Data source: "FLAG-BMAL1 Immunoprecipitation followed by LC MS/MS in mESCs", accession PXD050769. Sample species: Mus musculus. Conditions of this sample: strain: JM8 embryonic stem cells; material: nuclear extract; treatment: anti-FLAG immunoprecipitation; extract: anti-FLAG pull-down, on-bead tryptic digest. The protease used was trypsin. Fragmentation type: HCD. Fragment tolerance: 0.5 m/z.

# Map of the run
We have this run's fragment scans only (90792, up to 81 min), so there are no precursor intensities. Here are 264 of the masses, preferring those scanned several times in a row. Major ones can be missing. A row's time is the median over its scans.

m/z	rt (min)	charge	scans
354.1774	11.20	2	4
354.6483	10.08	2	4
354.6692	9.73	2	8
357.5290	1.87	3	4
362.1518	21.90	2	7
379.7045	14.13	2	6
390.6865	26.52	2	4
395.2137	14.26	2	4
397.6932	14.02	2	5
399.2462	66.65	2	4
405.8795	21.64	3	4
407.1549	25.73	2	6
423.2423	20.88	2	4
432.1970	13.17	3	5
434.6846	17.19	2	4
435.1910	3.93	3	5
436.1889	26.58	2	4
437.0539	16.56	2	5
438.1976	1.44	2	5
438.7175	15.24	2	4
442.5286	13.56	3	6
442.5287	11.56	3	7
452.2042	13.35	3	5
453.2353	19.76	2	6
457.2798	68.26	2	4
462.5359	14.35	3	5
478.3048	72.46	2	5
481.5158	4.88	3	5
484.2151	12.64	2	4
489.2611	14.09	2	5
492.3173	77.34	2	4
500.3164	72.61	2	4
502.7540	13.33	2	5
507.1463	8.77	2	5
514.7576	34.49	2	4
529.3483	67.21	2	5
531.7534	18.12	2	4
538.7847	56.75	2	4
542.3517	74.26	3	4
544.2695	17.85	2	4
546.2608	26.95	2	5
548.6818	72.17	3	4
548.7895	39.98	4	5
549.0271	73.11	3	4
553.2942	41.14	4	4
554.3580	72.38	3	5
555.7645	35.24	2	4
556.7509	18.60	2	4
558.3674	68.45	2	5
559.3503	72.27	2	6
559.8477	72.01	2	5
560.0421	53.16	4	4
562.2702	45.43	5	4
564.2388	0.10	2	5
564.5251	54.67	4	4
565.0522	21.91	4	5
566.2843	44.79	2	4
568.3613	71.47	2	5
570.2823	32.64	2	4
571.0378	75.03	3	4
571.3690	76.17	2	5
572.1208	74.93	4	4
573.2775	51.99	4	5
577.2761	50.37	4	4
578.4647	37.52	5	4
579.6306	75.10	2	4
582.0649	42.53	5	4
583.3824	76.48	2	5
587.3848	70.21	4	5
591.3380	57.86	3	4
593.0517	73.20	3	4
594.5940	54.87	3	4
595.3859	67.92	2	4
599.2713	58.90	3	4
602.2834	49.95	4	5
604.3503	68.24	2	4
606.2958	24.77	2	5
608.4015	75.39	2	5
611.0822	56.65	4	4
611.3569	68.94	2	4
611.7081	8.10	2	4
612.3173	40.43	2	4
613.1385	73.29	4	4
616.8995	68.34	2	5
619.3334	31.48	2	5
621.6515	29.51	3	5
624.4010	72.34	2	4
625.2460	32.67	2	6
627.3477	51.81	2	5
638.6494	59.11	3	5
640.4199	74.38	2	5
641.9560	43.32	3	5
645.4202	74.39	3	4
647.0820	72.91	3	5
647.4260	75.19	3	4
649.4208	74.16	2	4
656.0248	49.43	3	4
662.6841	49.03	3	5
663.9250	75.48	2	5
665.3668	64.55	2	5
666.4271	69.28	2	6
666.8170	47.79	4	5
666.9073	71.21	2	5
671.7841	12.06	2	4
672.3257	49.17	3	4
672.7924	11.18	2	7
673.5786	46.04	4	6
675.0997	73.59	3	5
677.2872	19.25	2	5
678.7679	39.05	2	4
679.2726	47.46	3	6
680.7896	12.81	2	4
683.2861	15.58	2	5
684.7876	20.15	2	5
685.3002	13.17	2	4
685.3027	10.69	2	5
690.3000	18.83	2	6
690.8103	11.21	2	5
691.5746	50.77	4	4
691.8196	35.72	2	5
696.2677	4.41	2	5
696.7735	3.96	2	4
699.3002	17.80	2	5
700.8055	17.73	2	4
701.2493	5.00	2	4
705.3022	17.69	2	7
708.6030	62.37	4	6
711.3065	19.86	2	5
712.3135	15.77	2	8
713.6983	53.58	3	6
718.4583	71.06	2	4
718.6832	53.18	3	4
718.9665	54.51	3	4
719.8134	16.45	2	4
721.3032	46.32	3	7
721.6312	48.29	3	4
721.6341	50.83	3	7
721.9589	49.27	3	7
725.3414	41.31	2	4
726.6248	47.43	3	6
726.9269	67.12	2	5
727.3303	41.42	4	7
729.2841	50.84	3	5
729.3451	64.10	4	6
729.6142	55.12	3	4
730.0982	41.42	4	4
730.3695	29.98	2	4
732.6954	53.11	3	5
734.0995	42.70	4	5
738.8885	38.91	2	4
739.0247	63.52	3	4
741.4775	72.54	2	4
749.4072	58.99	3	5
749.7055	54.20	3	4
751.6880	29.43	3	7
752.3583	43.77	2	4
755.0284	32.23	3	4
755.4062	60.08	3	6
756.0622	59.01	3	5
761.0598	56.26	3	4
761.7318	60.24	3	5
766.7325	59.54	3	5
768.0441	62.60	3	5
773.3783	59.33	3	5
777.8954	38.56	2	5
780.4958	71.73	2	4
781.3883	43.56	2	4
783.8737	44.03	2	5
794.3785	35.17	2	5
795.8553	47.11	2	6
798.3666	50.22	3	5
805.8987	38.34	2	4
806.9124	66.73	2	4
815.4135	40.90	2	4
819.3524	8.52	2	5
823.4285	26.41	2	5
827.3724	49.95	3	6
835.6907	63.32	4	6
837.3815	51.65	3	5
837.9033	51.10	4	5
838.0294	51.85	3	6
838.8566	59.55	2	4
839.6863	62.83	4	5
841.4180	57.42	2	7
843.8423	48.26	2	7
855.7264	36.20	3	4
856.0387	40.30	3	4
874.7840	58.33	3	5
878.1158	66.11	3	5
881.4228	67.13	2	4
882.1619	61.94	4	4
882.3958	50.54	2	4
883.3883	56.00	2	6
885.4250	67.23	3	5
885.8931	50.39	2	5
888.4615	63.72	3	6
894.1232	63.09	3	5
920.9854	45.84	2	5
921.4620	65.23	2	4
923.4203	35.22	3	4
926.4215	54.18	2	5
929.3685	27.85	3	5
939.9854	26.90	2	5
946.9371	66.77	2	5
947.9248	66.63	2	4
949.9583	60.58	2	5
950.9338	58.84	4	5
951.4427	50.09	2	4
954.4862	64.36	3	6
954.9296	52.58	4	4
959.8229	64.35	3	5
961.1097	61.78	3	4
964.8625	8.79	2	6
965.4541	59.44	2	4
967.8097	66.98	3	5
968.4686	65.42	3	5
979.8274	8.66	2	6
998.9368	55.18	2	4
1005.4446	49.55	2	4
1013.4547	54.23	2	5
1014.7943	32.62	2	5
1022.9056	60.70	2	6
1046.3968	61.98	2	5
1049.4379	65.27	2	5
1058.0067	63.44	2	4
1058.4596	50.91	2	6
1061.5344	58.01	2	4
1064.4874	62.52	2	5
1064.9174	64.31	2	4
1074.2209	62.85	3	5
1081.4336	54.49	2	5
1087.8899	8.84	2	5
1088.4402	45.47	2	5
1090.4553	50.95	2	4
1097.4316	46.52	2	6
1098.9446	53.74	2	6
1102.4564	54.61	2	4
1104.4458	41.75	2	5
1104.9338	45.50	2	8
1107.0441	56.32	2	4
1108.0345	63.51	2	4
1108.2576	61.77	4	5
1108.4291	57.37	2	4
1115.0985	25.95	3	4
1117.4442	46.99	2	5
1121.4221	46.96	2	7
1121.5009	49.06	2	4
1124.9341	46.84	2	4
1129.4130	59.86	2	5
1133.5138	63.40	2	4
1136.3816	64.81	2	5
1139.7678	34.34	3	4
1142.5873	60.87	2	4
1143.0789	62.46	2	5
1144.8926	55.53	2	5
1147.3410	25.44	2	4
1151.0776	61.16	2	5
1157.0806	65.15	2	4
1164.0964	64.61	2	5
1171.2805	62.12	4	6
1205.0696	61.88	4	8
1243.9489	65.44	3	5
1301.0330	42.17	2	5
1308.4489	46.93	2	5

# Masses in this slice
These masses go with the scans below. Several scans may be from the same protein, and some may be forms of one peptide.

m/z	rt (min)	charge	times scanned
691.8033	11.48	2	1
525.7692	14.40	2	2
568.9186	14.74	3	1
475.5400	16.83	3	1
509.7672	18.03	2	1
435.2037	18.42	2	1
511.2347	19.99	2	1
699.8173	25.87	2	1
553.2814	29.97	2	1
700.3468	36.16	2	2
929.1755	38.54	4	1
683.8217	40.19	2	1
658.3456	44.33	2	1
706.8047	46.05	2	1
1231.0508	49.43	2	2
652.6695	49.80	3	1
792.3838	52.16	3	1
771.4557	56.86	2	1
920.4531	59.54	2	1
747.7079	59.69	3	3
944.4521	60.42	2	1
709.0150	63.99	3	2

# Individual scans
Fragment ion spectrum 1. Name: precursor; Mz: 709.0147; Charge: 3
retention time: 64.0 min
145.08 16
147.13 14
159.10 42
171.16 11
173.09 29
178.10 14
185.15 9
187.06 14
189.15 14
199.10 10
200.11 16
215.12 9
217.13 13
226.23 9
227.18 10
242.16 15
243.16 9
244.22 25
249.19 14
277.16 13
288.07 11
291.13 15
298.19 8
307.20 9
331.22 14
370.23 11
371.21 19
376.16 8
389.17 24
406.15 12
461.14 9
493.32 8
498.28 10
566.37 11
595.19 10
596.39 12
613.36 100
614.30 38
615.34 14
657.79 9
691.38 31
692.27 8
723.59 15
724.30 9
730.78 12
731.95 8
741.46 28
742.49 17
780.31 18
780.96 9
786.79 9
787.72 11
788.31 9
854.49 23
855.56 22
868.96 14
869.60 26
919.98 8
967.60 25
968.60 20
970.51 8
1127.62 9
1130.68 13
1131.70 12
Call: DGN[Deamidated]TYLEWYLQKPGQSPK
Confidence: high, 95%
Competing matches: none in contention
From: IgE L chain kappa (A0A0D5ZY64) (or a close relative)
Assigned peaks:
145.08  a2
147.13  y1
159.10  imm(W)
173.09  b2
226.23  y2-H2O
227.18  y2-NH3
244.22  y2
288.07  b3
307.20  y6++
331.22  y3
371.21  y7++ or b4-H2O
389.17  b4
498.28  y5-H2O
613.36  y6
614.30  y6 isotope
741.46  y7
742.49  y7 isotope
787.72  y13++
868.96  y14++
869.60  y8
919.98  y15++

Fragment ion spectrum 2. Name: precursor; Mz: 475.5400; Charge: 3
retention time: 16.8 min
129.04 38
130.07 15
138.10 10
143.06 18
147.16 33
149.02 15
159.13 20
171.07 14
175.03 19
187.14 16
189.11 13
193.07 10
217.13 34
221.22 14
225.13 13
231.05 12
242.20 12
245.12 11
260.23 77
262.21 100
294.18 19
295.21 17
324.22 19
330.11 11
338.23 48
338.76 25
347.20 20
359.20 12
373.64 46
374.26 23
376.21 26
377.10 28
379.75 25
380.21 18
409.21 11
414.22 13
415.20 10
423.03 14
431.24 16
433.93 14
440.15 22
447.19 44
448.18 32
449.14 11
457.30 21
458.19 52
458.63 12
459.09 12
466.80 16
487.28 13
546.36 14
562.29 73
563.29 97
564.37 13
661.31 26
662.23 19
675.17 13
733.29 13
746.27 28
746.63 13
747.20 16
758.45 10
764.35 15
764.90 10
Call: PASGGSGFSDAGGDSR
Confidence: very high, 99%
Competing matches: none in contention
From: Protein-glutamine gamma-glutamyltransferase K (Tgm1, Q9JLF6)
Assigned peaks:
175.03  y1
262.21  y2
359.20  y3-H2O
377.10  y3
457.30  b6
562.29  y6
661.31  b8
764.35  y8

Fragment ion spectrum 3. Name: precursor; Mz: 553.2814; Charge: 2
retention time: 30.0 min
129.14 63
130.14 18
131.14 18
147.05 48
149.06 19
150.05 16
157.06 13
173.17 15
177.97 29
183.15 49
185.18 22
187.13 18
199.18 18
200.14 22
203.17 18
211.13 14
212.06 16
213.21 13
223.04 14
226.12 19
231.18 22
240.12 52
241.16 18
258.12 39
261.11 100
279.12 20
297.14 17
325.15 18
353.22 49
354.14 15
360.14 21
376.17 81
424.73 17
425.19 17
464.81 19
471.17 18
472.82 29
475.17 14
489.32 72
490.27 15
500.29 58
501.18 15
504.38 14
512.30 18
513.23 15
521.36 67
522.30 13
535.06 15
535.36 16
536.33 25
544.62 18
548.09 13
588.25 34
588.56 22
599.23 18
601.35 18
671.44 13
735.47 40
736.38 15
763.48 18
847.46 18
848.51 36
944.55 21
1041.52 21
Call: LNM[Oxidation]ELEVNK
Confidence: moderate, 75%
Competing matches: MEDIKEVNK, very low, 5%
Assigned peaks for the first candidate:
129.14  y1-H2O
147.05  y1
200.14  a2
211.13  b2-NH3
261.11  y2
360.14  y3
471.17  y4-H2O
489.32  y4
490.27  y4 isotope
599.23  b5-H2O

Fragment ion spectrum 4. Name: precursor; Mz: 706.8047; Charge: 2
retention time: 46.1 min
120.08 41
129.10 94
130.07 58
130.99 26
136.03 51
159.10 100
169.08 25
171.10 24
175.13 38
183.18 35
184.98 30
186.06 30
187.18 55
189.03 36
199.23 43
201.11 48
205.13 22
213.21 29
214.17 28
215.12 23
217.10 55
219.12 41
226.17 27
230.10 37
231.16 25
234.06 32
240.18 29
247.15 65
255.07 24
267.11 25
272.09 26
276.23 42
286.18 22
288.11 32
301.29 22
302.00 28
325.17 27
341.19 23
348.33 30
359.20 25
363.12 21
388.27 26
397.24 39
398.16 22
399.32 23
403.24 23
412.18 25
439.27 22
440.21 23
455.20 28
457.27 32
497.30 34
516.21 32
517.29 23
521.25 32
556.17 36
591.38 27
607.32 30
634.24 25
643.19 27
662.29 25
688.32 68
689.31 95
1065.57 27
Call: MDTDGSYFVYSK
Confidence: very high, 99%
Competing matches: none in contention
From: Ig gamma-1 chain C region, membrane-bound form (Ighg1, P01869) (or a close relative)
Assigned peaks:
120.08  imm(F)
129.10  y1-H2O
136.03  imm(Y)
219.12  a2
234.06  y2
247.15  b2
348.33  b3
397.24  y3
607.32  b6
643.19  y5
1065.57  y9

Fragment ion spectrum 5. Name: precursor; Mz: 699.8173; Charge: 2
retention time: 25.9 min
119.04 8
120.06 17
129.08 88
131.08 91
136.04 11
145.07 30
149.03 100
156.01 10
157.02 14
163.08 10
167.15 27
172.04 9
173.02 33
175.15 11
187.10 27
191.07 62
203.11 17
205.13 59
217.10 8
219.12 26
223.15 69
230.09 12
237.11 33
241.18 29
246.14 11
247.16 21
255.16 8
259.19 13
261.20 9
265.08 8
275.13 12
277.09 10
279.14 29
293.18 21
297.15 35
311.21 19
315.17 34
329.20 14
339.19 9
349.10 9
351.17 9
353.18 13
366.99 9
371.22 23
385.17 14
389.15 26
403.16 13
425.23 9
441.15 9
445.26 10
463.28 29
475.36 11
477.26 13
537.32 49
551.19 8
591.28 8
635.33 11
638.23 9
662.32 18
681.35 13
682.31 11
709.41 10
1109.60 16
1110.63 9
Call: AFKQYANDNGVDG
Confidence: high, 90%
Competing matches: none in contention
From: Immunoglobulin G-binding protein G (spg, P06654, Streptococcus sp.), a common contaminant
Assigned peaks:
120.06  imm(F)
136.04  imm(Y)
173.02  y2-H2O
191.07  y2 or a2
219.12  b2
329.20  b3-H2O or y4-H2O
475.36  b4
638.23  b5
709.41  b6
1109.60  b10
1110.63  b10 isotope

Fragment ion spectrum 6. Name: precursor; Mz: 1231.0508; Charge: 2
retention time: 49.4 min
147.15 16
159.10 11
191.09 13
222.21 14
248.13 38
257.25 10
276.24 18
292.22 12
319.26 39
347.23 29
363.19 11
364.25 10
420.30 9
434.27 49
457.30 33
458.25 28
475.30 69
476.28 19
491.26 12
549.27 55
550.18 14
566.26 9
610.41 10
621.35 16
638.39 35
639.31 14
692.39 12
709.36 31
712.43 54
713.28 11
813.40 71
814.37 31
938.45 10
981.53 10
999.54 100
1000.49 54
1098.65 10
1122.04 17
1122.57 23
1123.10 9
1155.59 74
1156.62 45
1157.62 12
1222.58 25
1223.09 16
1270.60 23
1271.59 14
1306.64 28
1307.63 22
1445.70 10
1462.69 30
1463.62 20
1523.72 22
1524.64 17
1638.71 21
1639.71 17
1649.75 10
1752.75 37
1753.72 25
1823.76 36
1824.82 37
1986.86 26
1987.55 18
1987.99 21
Against scan 5, the neutral mass is about 1062.47 Da heavier. The peaks in common include that scan's b4, b5 and b6.
Call: AFKQYANDN[Ammonia-loss]GVDGVWTYDDATK
Confidence: moderate, 70%
Competing matches: none in contention
From: Immunoglobulin G-binding protein G (spg, P06654, Streptococcus sp.), a common contaminant, if the peptide is right
Assigned peaks:
147.15  y1
159.10  imm(W)
191.09  a2
248.13  y2
319.26  y3 or a3
347.23  b3
434.27  y4
457.30  b4-H2O
475.30  b4
476.28  b4 isotope
549.27  y5
550.18  y5 isotope
610.41  a5
621.35  b5-NH3
638.39  b5
639.31  b5 isotope
692.39  b6-NH3
709.36  b6
712.43  y6
713.28  y6 isotope
813.40  y7
814.37  y7 isotope
938.45  b8
981.53  y8-H2O
999.54  y8
1000.49  y8 isotope
1098.65  y9
1122.04  y20++
1155.59  y10
1156.62  y10 isotope
1270.60  y11
1271.59  y11 isotope
1306.64  b12
1307.63  b12 isotope
1445.70  b14-NH3
1462.69  b14
1463.62  b14 isotope
1523.72  y14
1524.64  y14 isotope
1638.71  y15
1639.71  y15 isotope
1752.75  y16
1753.72  y16 isotope
1823.76  y17
1824.82  y17 isotope
1986.86  y18

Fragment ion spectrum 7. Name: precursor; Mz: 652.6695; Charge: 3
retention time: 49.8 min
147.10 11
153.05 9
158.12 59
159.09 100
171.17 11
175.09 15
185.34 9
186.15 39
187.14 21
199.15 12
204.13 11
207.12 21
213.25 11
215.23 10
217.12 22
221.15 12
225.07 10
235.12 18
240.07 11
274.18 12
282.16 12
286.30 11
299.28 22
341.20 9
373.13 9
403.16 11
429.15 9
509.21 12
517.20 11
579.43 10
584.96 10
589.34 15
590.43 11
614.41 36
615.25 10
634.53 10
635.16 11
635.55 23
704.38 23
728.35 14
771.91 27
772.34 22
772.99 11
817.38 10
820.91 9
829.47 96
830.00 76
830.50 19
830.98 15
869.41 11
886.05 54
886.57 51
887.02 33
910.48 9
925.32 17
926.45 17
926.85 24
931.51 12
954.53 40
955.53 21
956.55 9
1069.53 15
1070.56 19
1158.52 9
Call: NALN[Deamidated]GIRFDPENPQTLR
Confidence: moderate, 80%
Competing matches: none in contention
From: RNA-binding protein with multiple splicing 2 (Rbpms2, Q8VC52), if the peptide is right
Assigned peaks:
158.12  a2
175.09  y1
186.15  b2
282.16  b3-NH3
299.28  b3
517.20  y4
614.41  y5
615.25  y5 isotope
728.35  y6
771.91  y13++
829.47  y14++
886.05  y15++
954.53  y8
955.53  y8 isotope
1069.53  y9

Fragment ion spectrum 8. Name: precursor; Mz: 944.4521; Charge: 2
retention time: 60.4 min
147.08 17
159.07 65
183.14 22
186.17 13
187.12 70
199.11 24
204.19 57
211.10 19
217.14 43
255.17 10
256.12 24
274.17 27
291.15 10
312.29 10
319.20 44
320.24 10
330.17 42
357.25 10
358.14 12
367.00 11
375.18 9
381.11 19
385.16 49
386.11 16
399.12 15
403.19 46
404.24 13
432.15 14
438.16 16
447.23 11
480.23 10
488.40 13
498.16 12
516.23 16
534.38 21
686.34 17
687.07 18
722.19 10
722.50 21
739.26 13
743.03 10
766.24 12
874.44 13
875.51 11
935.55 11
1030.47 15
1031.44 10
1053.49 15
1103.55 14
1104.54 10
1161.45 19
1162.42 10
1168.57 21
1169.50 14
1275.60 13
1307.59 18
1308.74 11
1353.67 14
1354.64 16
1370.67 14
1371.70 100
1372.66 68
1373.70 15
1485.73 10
Call: WSGTTSSKRM[Oxidation]SQSQTAK picked at isotope +1
Confidence: moderate, 70%
Competing matches: none in contention
From: Double-strand break repair protein MRE11 (Mre11, Q61216), if the peptide is right
Assigned peaks:
147.08  y1
256.12  b2-H2O
274.17  b2
319.20  y3
432.15  b4
447.23  y4
516.23  y5-H2O or b5-NH3
534.38  y5
1353.67  b12
1354.64  y12

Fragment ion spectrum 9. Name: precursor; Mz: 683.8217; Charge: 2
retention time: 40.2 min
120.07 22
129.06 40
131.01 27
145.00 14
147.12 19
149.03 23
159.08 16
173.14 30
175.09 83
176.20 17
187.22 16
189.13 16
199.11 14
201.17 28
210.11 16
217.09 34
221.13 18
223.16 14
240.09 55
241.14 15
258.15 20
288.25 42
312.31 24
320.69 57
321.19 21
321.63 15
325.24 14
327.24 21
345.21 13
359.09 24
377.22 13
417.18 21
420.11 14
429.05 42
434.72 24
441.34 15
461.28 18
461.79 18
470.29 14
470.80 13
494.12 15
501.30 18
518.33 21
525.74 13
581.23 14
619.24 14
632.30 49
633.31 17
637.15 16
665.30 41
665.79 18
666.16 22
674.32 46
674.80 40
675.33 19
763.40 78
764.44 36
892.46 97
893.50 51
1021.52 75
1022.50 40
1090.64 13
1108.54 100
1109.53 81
Call: GSLSEEMNTELR picked at isotope +1
Confidence: very high, 99%
Competing matches: none in contention
From: Little elongation complex subunit 1 (Ice1, E9Q286)
Assigned peaks:
145.00  b2
175.09  y1
240.09  b3-H2O
258.15  b3
288.25  y2
327.24  b4-H2O
345.21  b4
417.18  y3
501.30  y4-NH3
518.33  y4
632.30  y5
633.31  y5 isotope
674.32  precursor-H2O++
763.40  y6
764.44  y6 isotope
892.46  y7
893.50  y7 isotope
1021.52  y8
1022.50  y8 isotope
1108.54  y9
1109.53  y9 isotope

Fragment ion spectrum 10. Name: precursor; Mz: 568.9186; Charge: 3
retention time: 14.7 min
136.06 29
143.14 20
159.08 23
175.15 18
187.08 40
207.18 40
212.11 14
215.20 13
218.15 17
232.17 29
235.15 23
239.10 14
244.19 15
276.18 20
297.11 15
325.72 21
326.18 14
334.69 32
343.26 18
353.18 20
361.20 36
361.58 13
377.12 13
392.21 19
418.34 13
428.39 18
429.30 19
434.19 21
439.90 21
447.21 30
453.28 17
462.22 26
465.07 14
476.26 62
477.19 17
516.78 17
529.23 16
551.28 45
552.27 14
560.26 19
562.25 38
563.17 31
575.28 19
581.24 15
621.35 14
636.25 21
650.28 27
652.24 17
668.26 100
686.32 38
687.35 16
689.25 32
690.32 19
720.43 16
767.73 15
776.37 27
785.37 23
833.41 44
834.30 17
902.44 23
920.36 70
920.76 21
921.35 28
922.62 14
Call: HTADSSSVSGSNVDEGR
Confidence: very high, 99%
Competing matches: none in contention
From: Zinc finger and BTB domain-containing protein 24 (Zbtb24, Q80X44)
Assigned peaks:
175.15  y1
232.17  y2
239.10  b2
361.20  y3
476.26  y4
477.19  y4 isotope
575.28  y5
581.24  b6-H2O
668.26  b7-H2O
686.32  b7
687.35  b7 isotope
689.25  y6
776.37  y7
785.37  b8
833.41  y8
834.30  y8 isotope
920.36  y9

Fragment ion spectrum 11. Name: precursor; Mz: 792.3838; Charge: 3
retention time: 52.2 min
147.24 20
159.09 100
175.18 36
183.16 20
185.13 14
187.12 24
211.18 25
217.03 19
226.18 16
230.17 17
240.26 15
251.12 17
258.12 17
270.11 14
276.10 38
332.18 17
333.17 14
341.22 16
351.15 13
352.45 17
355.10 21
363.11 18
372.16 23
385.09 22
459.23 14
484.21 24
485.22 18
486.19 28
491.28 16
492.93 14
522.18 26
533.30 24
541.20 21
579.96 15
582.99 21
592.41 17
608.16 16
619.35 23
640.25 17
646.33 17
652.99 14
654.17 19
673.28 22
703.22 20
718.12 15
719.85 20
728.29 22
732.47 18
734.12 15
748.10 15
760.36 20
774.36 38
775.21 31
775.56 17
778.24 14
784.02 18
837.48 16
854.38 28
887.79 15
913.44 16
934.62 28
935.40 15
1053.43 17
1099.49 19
Call: no peptide assigned

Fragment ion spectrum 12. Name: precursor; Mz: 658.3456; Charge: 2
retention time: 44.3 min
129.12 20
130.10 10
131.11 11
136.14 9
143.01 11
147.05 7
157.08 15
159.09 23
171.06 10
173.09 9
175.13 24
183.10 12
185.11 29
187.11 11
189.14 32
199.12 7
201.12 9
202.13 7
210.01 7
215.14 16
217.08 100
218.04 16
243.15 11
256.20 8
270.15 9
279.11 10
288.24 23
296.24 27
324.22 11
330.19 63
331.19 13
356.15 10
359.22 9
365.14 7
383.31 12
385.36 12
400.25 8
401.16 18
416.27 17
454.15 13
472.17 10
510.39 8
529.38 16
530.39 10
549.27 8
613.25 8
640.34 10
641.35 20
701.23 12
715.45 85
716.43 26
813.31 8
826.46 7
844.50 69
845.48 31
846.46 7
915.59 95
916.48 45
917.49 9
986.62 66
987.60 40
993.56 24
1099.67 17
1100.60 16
Call: SELAAEGELQLR
Confidence: very high, 99%
Competing matches: none in contention
From: Zinc finger and BTB domain-containing protein 24 (Zbtb24, Q80X44)
Assigned peaks:
157.08  y1-H2O
175.13  y1
189.14  a2
199.12  b2-H2O
217.08  b2
270.15  y2-H2O
288.24  y2
330.19  b3
383.31  b4-H2O
401.16  b4
416.27  y3
472.17  b5
529.38  y4
640.34  b7-H2O
641.35  y5-NH3
715.45  y6
716.43  y6 isotope
826.46  y7-H2O
844.50  y7
845.48  y7 isotope
915.59  y8
916.48  y8 isotope
986.62  y9
987.60  y9 isotope
1099.67  y10

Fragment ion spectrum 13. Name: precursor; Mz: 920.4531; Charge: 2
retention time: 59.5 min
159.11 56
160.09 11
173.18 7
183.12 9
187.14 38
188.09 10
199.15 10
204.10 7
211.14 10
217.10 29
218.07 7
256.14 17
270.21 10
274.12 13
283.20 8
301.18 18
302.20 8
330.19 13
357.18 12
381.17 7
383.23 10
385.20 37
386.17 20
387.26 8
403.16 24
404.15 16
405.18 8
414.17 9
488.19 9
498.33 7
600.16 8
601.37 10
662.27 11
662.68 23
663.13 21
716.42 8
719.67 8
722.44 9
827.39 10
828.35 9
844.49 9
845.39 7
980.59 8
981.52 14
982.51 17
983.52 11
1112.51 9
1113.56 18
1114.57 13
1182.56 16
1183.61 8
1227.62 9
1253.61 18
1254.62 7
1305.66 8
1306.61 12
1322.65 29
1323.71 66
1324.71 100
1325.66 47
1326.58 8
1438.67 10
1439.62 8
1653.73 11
Call: unassigned

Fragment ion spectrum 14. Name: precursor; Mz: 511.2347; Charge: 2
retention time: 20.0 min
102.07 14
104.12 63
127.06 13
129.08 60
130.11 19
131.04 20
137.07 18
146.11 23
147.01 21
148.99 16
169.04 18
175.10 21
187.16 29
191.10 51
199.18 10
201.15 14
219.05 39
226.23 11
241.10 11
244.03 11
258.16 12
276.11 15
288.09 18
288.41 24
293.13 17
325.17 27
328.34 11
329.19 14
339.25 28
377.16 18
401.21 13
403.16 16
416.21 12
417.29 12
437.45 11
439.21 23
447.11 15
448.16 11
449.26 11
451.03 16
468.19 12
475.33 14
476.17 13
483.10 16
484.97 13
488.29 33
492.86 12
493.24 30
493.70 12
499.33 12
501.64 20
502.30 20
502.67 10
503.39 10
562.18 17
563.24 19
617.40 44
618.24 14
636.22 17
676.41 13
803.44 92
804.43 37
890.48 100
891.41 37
Call: MSGEEAEIR
Confidence: very high, 99%
Competing matches: none in contention
From: ATP-dependent RNA helicase A (Dhx9, O70133)
Assigned peaks:
175.10  y1
191.10  a2
201.15  b2-H2O
219.05  b2
258.16  b3-H2O
276.11  b3
417.29  y3
488.29  y4
502.30  precursor-H2O++
617.40  y5
618.24  y5 isotope
803.44  y7
804.43  y7 isotope
890.48  y8
891.41  y8 isotope

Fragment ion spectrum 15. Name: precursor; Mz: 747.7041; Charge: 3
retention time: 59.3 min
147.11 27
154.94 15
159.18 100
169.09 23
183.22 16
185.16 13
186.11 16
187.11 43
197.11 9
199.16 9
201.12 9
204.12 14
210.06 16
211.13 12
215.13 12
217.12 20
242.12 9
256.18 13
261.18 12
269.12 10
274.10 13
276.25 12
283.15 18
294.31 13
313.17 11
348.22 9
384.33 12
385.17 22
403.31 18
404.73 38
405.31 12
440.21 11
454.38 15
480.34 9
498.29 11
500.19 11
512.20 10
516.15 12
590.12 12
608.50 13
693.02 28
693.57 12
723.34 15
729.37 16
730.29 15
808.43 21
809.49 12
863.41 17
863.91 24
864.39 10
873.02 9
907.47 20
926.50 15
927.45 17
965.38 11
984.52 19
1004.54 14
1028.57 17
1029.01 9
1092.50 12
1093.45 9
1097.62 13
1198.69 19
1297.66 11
Call: SVSELPIMHQDWLN[Ammonia-loss]GKEFK
Confidence: moderate, 65%
Competing matches: SVSELPIMHQ[Ammonia-loss]DWLNGKEFK, very low, 5%
From: Ig gamma-1 chain C region, membrane-bound form (Ighg1, P01869), if the peptide is right
Assigned peaks for the first candidate:
147.11  y1
159.18  imm(W)
169.09  b2-H2O
187.11  b2
256.18  b3-H2O
274.10  b3
276.25  y2-H2O or y4++
294.31  y2
385.17  b4-H2O
403.31  b4
405.31  y3-H2O
516.15  b5
608.50  y5
693.02  y11++
808.43  b14-H2O++
863.91  y14++
984.52  y16++
1004.54  y8

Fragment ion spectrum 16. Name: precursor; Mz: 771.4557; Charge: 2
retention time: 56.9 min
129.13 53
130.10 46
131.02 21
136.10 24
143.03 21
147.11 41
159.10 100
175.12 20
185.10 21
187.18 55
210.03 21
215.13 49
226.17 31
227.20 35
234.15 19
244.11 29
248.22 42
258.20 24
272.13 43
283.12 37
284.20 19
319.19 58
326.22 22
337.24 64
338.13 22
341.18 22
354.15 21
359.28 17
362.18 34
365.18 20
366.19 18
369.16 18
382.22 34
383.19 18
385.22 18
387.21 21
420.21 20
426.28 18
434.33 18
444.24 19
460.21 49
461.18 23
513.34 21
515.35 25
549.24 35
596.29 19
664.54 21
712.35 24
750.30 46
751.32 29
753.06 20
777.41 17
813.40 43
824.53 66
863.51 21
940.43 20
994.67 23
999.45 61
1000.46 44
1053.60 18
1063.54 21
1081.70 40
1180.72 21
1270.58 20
Call: TLFVSGLPVDIKPR
Confidence: very high, 99%
Competing matches: none in contention
From: RNA-binding protein with multiple splicing 2 (Rbpms2, Q8VC52)
Assigned peaks:
175.12  y1
187.18  a2
215.13  b2
272.13  y2
362.18  b3
382.22  y3-H2O
513.34  y4
664.54  y12++
824.53  y7
994.67  y9
1081.70  y10
1180.72  y11

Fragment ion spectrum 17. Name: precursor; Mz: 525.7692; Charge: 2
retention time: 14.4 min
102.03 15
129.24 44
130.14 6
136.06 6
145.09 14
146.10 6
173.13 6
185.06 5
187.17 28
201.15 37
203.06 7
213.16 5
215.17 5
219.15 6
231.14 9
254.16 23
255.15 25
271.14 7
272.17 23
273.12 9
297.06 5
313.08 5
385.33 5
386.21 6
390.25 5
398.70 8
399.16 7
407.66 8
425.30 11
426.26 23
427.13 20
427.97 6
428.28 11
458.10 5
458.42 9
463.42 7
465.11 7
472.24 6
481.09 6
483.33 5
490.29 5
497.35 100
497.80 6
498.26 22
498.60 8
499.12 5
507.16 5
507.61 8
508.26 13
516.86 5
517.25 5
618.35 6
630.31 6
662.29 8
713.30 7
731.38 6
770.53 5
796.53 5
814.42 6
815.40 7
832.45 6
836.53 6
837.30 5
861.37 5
Call: TLKGETTTEA
Confidence: very high, 98%
Competing matches: none in contention
From: Immunoglobulin G-binding protein G (spg, P06654, Streptococcus sp.), a common contaminant
Assigned peaks:
187.17  a2
201.15  y2-H2O
215.17  b2
219.15  y2
630.31  b6
713.30  b7-H2O
731.38  b7
814.42  b8-H2O
815.40  b8-NH3
832.45  b8
836.53  y8

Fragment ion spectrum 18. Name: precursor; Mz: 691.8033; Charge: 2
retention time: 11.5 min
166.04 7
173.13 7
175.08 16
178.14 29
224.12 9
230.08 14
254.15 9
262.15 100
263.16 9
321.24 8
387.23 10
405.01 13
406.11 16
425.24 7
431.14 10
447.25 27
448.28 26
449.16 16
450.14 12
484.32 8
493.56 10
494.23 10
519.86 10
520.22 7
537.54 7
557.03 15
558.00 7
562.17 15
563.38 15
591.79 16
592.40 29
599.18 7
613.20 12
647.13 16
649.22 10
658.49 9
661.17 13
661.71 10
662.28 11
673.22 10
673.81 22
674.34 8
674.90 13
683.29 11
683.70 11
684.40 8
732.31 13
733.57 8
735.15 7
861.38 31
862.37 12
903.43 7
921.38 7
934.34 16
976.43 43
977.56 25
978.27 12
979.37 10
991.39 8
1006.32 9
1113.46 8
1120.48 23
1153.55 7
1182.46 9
Call: ERM[Oxidation]TQAEEESR picked at isotope +1
Confidence: high, 95%
Competing matches: none in contention
From: RNA polymerase II elongation factor ELL2 (Ell2, Q3UKU1)
Assigned peaks:
175.08  y1
262.15  y2
405.01  a3
520.22  y4
649.22  y5
991.39  b8
1120.48  b9

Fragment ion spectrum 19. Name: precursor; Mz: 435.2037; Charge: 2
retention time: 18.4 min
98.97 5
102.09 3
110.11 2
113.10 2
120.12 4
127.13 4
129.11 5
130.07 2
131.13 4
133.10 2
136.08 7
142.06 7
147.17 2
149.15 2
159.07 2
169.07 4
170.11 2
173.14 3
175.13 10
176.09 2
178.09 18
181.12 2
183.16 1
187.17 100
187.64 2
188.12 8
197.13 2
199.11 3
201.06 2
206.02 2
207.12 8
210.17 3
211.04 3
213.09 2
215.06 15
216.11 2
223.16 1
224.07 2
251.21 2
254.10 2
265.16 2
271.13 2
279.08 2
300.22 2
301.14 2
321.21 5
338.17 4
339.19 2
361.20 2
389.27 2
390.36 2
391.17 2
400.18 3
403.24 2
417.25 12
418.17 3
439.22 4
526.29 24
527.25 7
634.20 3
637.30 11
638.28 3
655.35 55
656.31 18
Call: DVESTYR
Confidence: very high, 99%
Competing matches: none in contention
From: Dual specificity protein kinase CLK4 (Clk4, O35493)
Assigned peaks:
136.08  imm(Y)
175.13  y1
187.17  a2
197.13  b2-H2O
215.06  b2
321.21  y2-NH3
338.17  y2
439.22  y3
526.29  y4
527.25  y4 isotope
637.30  y5-H2O
655.35  y5
656.31  y5 isotope

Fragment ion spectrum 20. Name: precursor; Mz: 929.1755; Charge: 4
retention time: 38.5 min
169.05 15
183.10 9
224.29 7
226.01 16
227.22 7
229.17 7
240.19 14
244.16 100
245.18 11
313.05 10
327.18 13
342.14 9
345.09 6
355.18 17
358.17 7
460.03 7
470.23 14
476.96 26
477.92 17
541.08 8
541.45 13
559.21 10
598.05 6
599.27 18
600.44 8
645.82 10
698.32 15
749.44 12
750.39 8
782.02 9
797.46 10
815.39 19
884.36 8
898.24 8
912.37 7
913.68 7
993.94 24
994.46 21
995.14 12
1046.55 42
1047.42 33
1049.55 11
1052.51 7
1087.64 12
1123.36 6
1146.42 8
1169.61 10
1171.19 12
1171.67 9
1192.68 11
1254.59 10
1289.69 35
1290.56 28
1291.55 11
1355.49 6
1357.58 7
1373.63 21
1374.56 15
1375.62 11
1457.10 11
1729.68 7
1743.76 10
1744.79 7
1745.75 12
Call: LSEQTPEDKESEPAGEPGSVEEVPAEKDENFDPK
Confidence: high, 90%
Competing matches: none in contention
From: Zinc finger and BTB domain-containing protein 24 (Zbtb24, Q80X44)
Assigned peaks:
183.10  b2-H2O
244.16  y2
342.14  y3-NH3
559.21  b5
749.44  y6
993.94  y18++
1046.55  y29-H2O+++
1049.55  y19-H2O++
1052.51  y29+++
1171.19  y22++
1192.68  y10
1289.69  y11
1290.56  y11 isotope
1355.49  b12-H2O
1373.63  b12
1374.56  b12 isotope
1745.75  y15

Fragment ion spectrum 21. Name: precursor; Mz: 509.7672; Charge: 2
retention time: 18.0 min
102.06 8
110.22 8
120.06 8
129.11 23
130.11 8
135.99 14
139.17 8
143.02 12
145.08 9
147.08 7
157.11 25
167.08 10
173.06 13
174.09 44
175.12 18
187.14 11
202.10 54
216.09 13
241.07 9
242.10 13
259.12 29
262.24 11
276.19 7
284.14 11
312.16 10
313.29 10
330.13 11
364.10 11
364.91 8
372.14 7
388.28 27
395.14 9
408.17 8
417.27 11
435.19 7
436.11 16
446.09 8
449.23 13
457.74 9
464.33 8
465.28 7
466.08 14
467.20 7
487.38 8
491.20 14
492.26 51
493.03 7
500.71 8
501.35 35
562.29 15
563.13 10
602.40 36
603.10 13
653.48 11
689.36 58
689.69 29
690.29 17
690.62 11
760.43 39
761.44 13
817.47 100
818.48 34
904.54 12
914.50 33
Call: NSGASTLNVR
Confidence: very high, 99%
Competing matches: none in contention
From: Zinc finger protein 57 (Zfp57, Q8C6P8)
Assigned peaks:
157.11  y1-H2O
174.09  a2
175.12  y1
202.10  b2
241.07  b3-H2O
242.10  b3-NH3
259.12  b3
312.16  b4-H2O
330.13  b4
388.28  y3
417.27  b5
500.71  precursor-H2O++
501.35  y4
602.40  y5
689.36  y6
760.43  y7
761.44  y7 isotope
817.47  y8
818.48  y8 isotope
904.54  y9

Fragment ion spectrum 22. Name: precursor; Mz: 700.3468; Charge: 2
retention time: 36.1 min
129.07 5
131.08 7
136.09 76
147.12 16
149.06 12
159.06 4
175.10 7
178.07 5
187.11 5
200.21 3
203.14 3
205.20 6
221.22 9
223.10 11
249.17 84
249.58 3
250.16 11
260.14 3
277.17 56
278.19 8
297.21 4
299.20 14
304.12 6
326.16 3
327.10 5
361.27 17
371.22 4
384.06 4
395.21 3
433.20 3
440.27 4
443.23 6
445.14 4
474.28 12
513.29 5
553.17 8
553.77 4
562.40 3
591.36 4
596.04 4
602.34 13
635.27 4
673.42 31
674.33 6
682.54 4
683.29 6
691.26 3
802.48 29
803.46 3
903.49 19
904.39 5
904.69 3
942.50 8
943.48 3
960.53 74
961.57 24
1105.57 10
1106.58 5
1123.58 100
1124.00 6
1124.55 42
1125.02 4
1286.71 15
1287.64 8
Call: IYYGTEAQIGER
Confidence: very high, 99%
Competing matches: none in contention
From: Protein-glutamine gamma-glutamyltransferase K (Tgm1, Q9JLF6)
Assigned peaks:
136.09  imm(Y)
175.10  y1
249.17  a2
260.14  b2-NH3
277.17  b2
304.12  y2
361.27  y3
440.27  b3
474.28  y4
562.40  y10++
602.34  y5
673.42  y6
674.33  y6 isotope
802.48  y7
803.46  y7 isotope
903.49  y8
904.39  y8 isotope
942.50  y9-H2O
960.53  y9
961.57  y9 isotope
1105.57  y10-H2O
1123.58  y10
1286.71  y11
1287.64  y11 isotope

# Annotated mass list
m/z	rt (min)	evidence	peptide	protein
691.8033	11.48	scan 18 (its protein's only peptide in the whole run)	ERM[Oxidation]TQAEEESR picked at isotope +1	Ell2 (rests on one peptide)
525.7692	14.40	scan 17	TLKGETTTEA	spg of Streptococcus sp., a contaminant
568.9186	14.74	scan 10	HTADSSSVSGSNVDEGR	Zbtb24
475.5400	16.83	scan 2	PASGGSGFSDAGGDSR	Tgm1
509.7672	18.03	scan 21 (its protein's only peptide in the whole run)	NSGASTLNVR	Zfp57 (rests on one peptide)
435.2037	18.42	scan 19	DVESTYR	Clk4
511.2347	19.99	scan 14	MSGEEAEIR	Dhx9
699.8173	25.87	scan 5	AFKQYANDNGVDG	spg of Streptococcus sp., a contaminant
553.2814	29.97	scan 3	LNM[Oxidation]ELEVNK (uncertain)	-
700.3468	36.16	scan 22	IYYGTEAQIGER	Tgm1
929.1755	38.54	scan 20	LSEQTPEDKESEPAGEPGSVEEVPAEKDENFDPK	Zbtb24
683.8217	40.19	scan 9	GSLSEEMNTELR picked at isotope +1	Ice1
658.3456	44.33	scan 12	SELAAEGELQLR	Zbtb24
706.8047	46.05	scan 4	MDTDGSYFVYSK	Ighg1 (or a close relative)
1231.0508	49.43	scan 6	AFKQYANDN[Ammonia-loss]GVDGVWTYDDATK (uncertain)	spg of Streptococcus sp., a contaminant, if the peptide is right
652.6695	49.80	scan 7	NALN[Deamidated]GIRFDPENPQTLR (uncertain)	Rbpms2, if the peptide is right
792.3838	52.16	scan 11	unknown	-
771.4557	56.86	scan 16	TLFVSGLPVDIKPR	Rbpms2
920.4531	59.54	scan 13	unknown	-
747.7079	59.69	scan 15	SVSELPIMHQDWLN[Ammonia-loss]GKEFK (uncertain)	Ighg1, if the peptide is right
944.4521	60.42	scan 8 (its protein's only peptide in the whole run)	WSGTTSSKRM[Oxidation]SQSQTAK picked at isotope +1 (uncertain)	Mre11, if the peptide is right (rests on one peptide)
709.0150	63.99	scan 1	DGN[Deamidated]TYLEWYLQKPGQSPK	IgE L chain kappa (A0A0D5ZY64) (or a close relative)

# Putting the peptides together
- Scans 2 and 22: 2 peptides of Protein-glutamine gamma-glutamyltransferase K (Tgm1, Q9JLF6). These scans cover residues 274-285 and 787-802 of its 815 residues.
- Scans 5 and 17: 2 peptides of Immunoglobulin G-binding protein G (spg, P06654, Streptococcus sp.), a common contaminant. These scans cover residues 237-246 and 325-337 of its 448 residues. Scan 6 may belong here too.
- Scans 10, 12 and 20: 3 peptides of Zinc finger and BTB domain-containing protein 24 (Zbtb24, Q80X44). These scans cover residues 176-187, 208-241 and 516-532 of its 710 residues.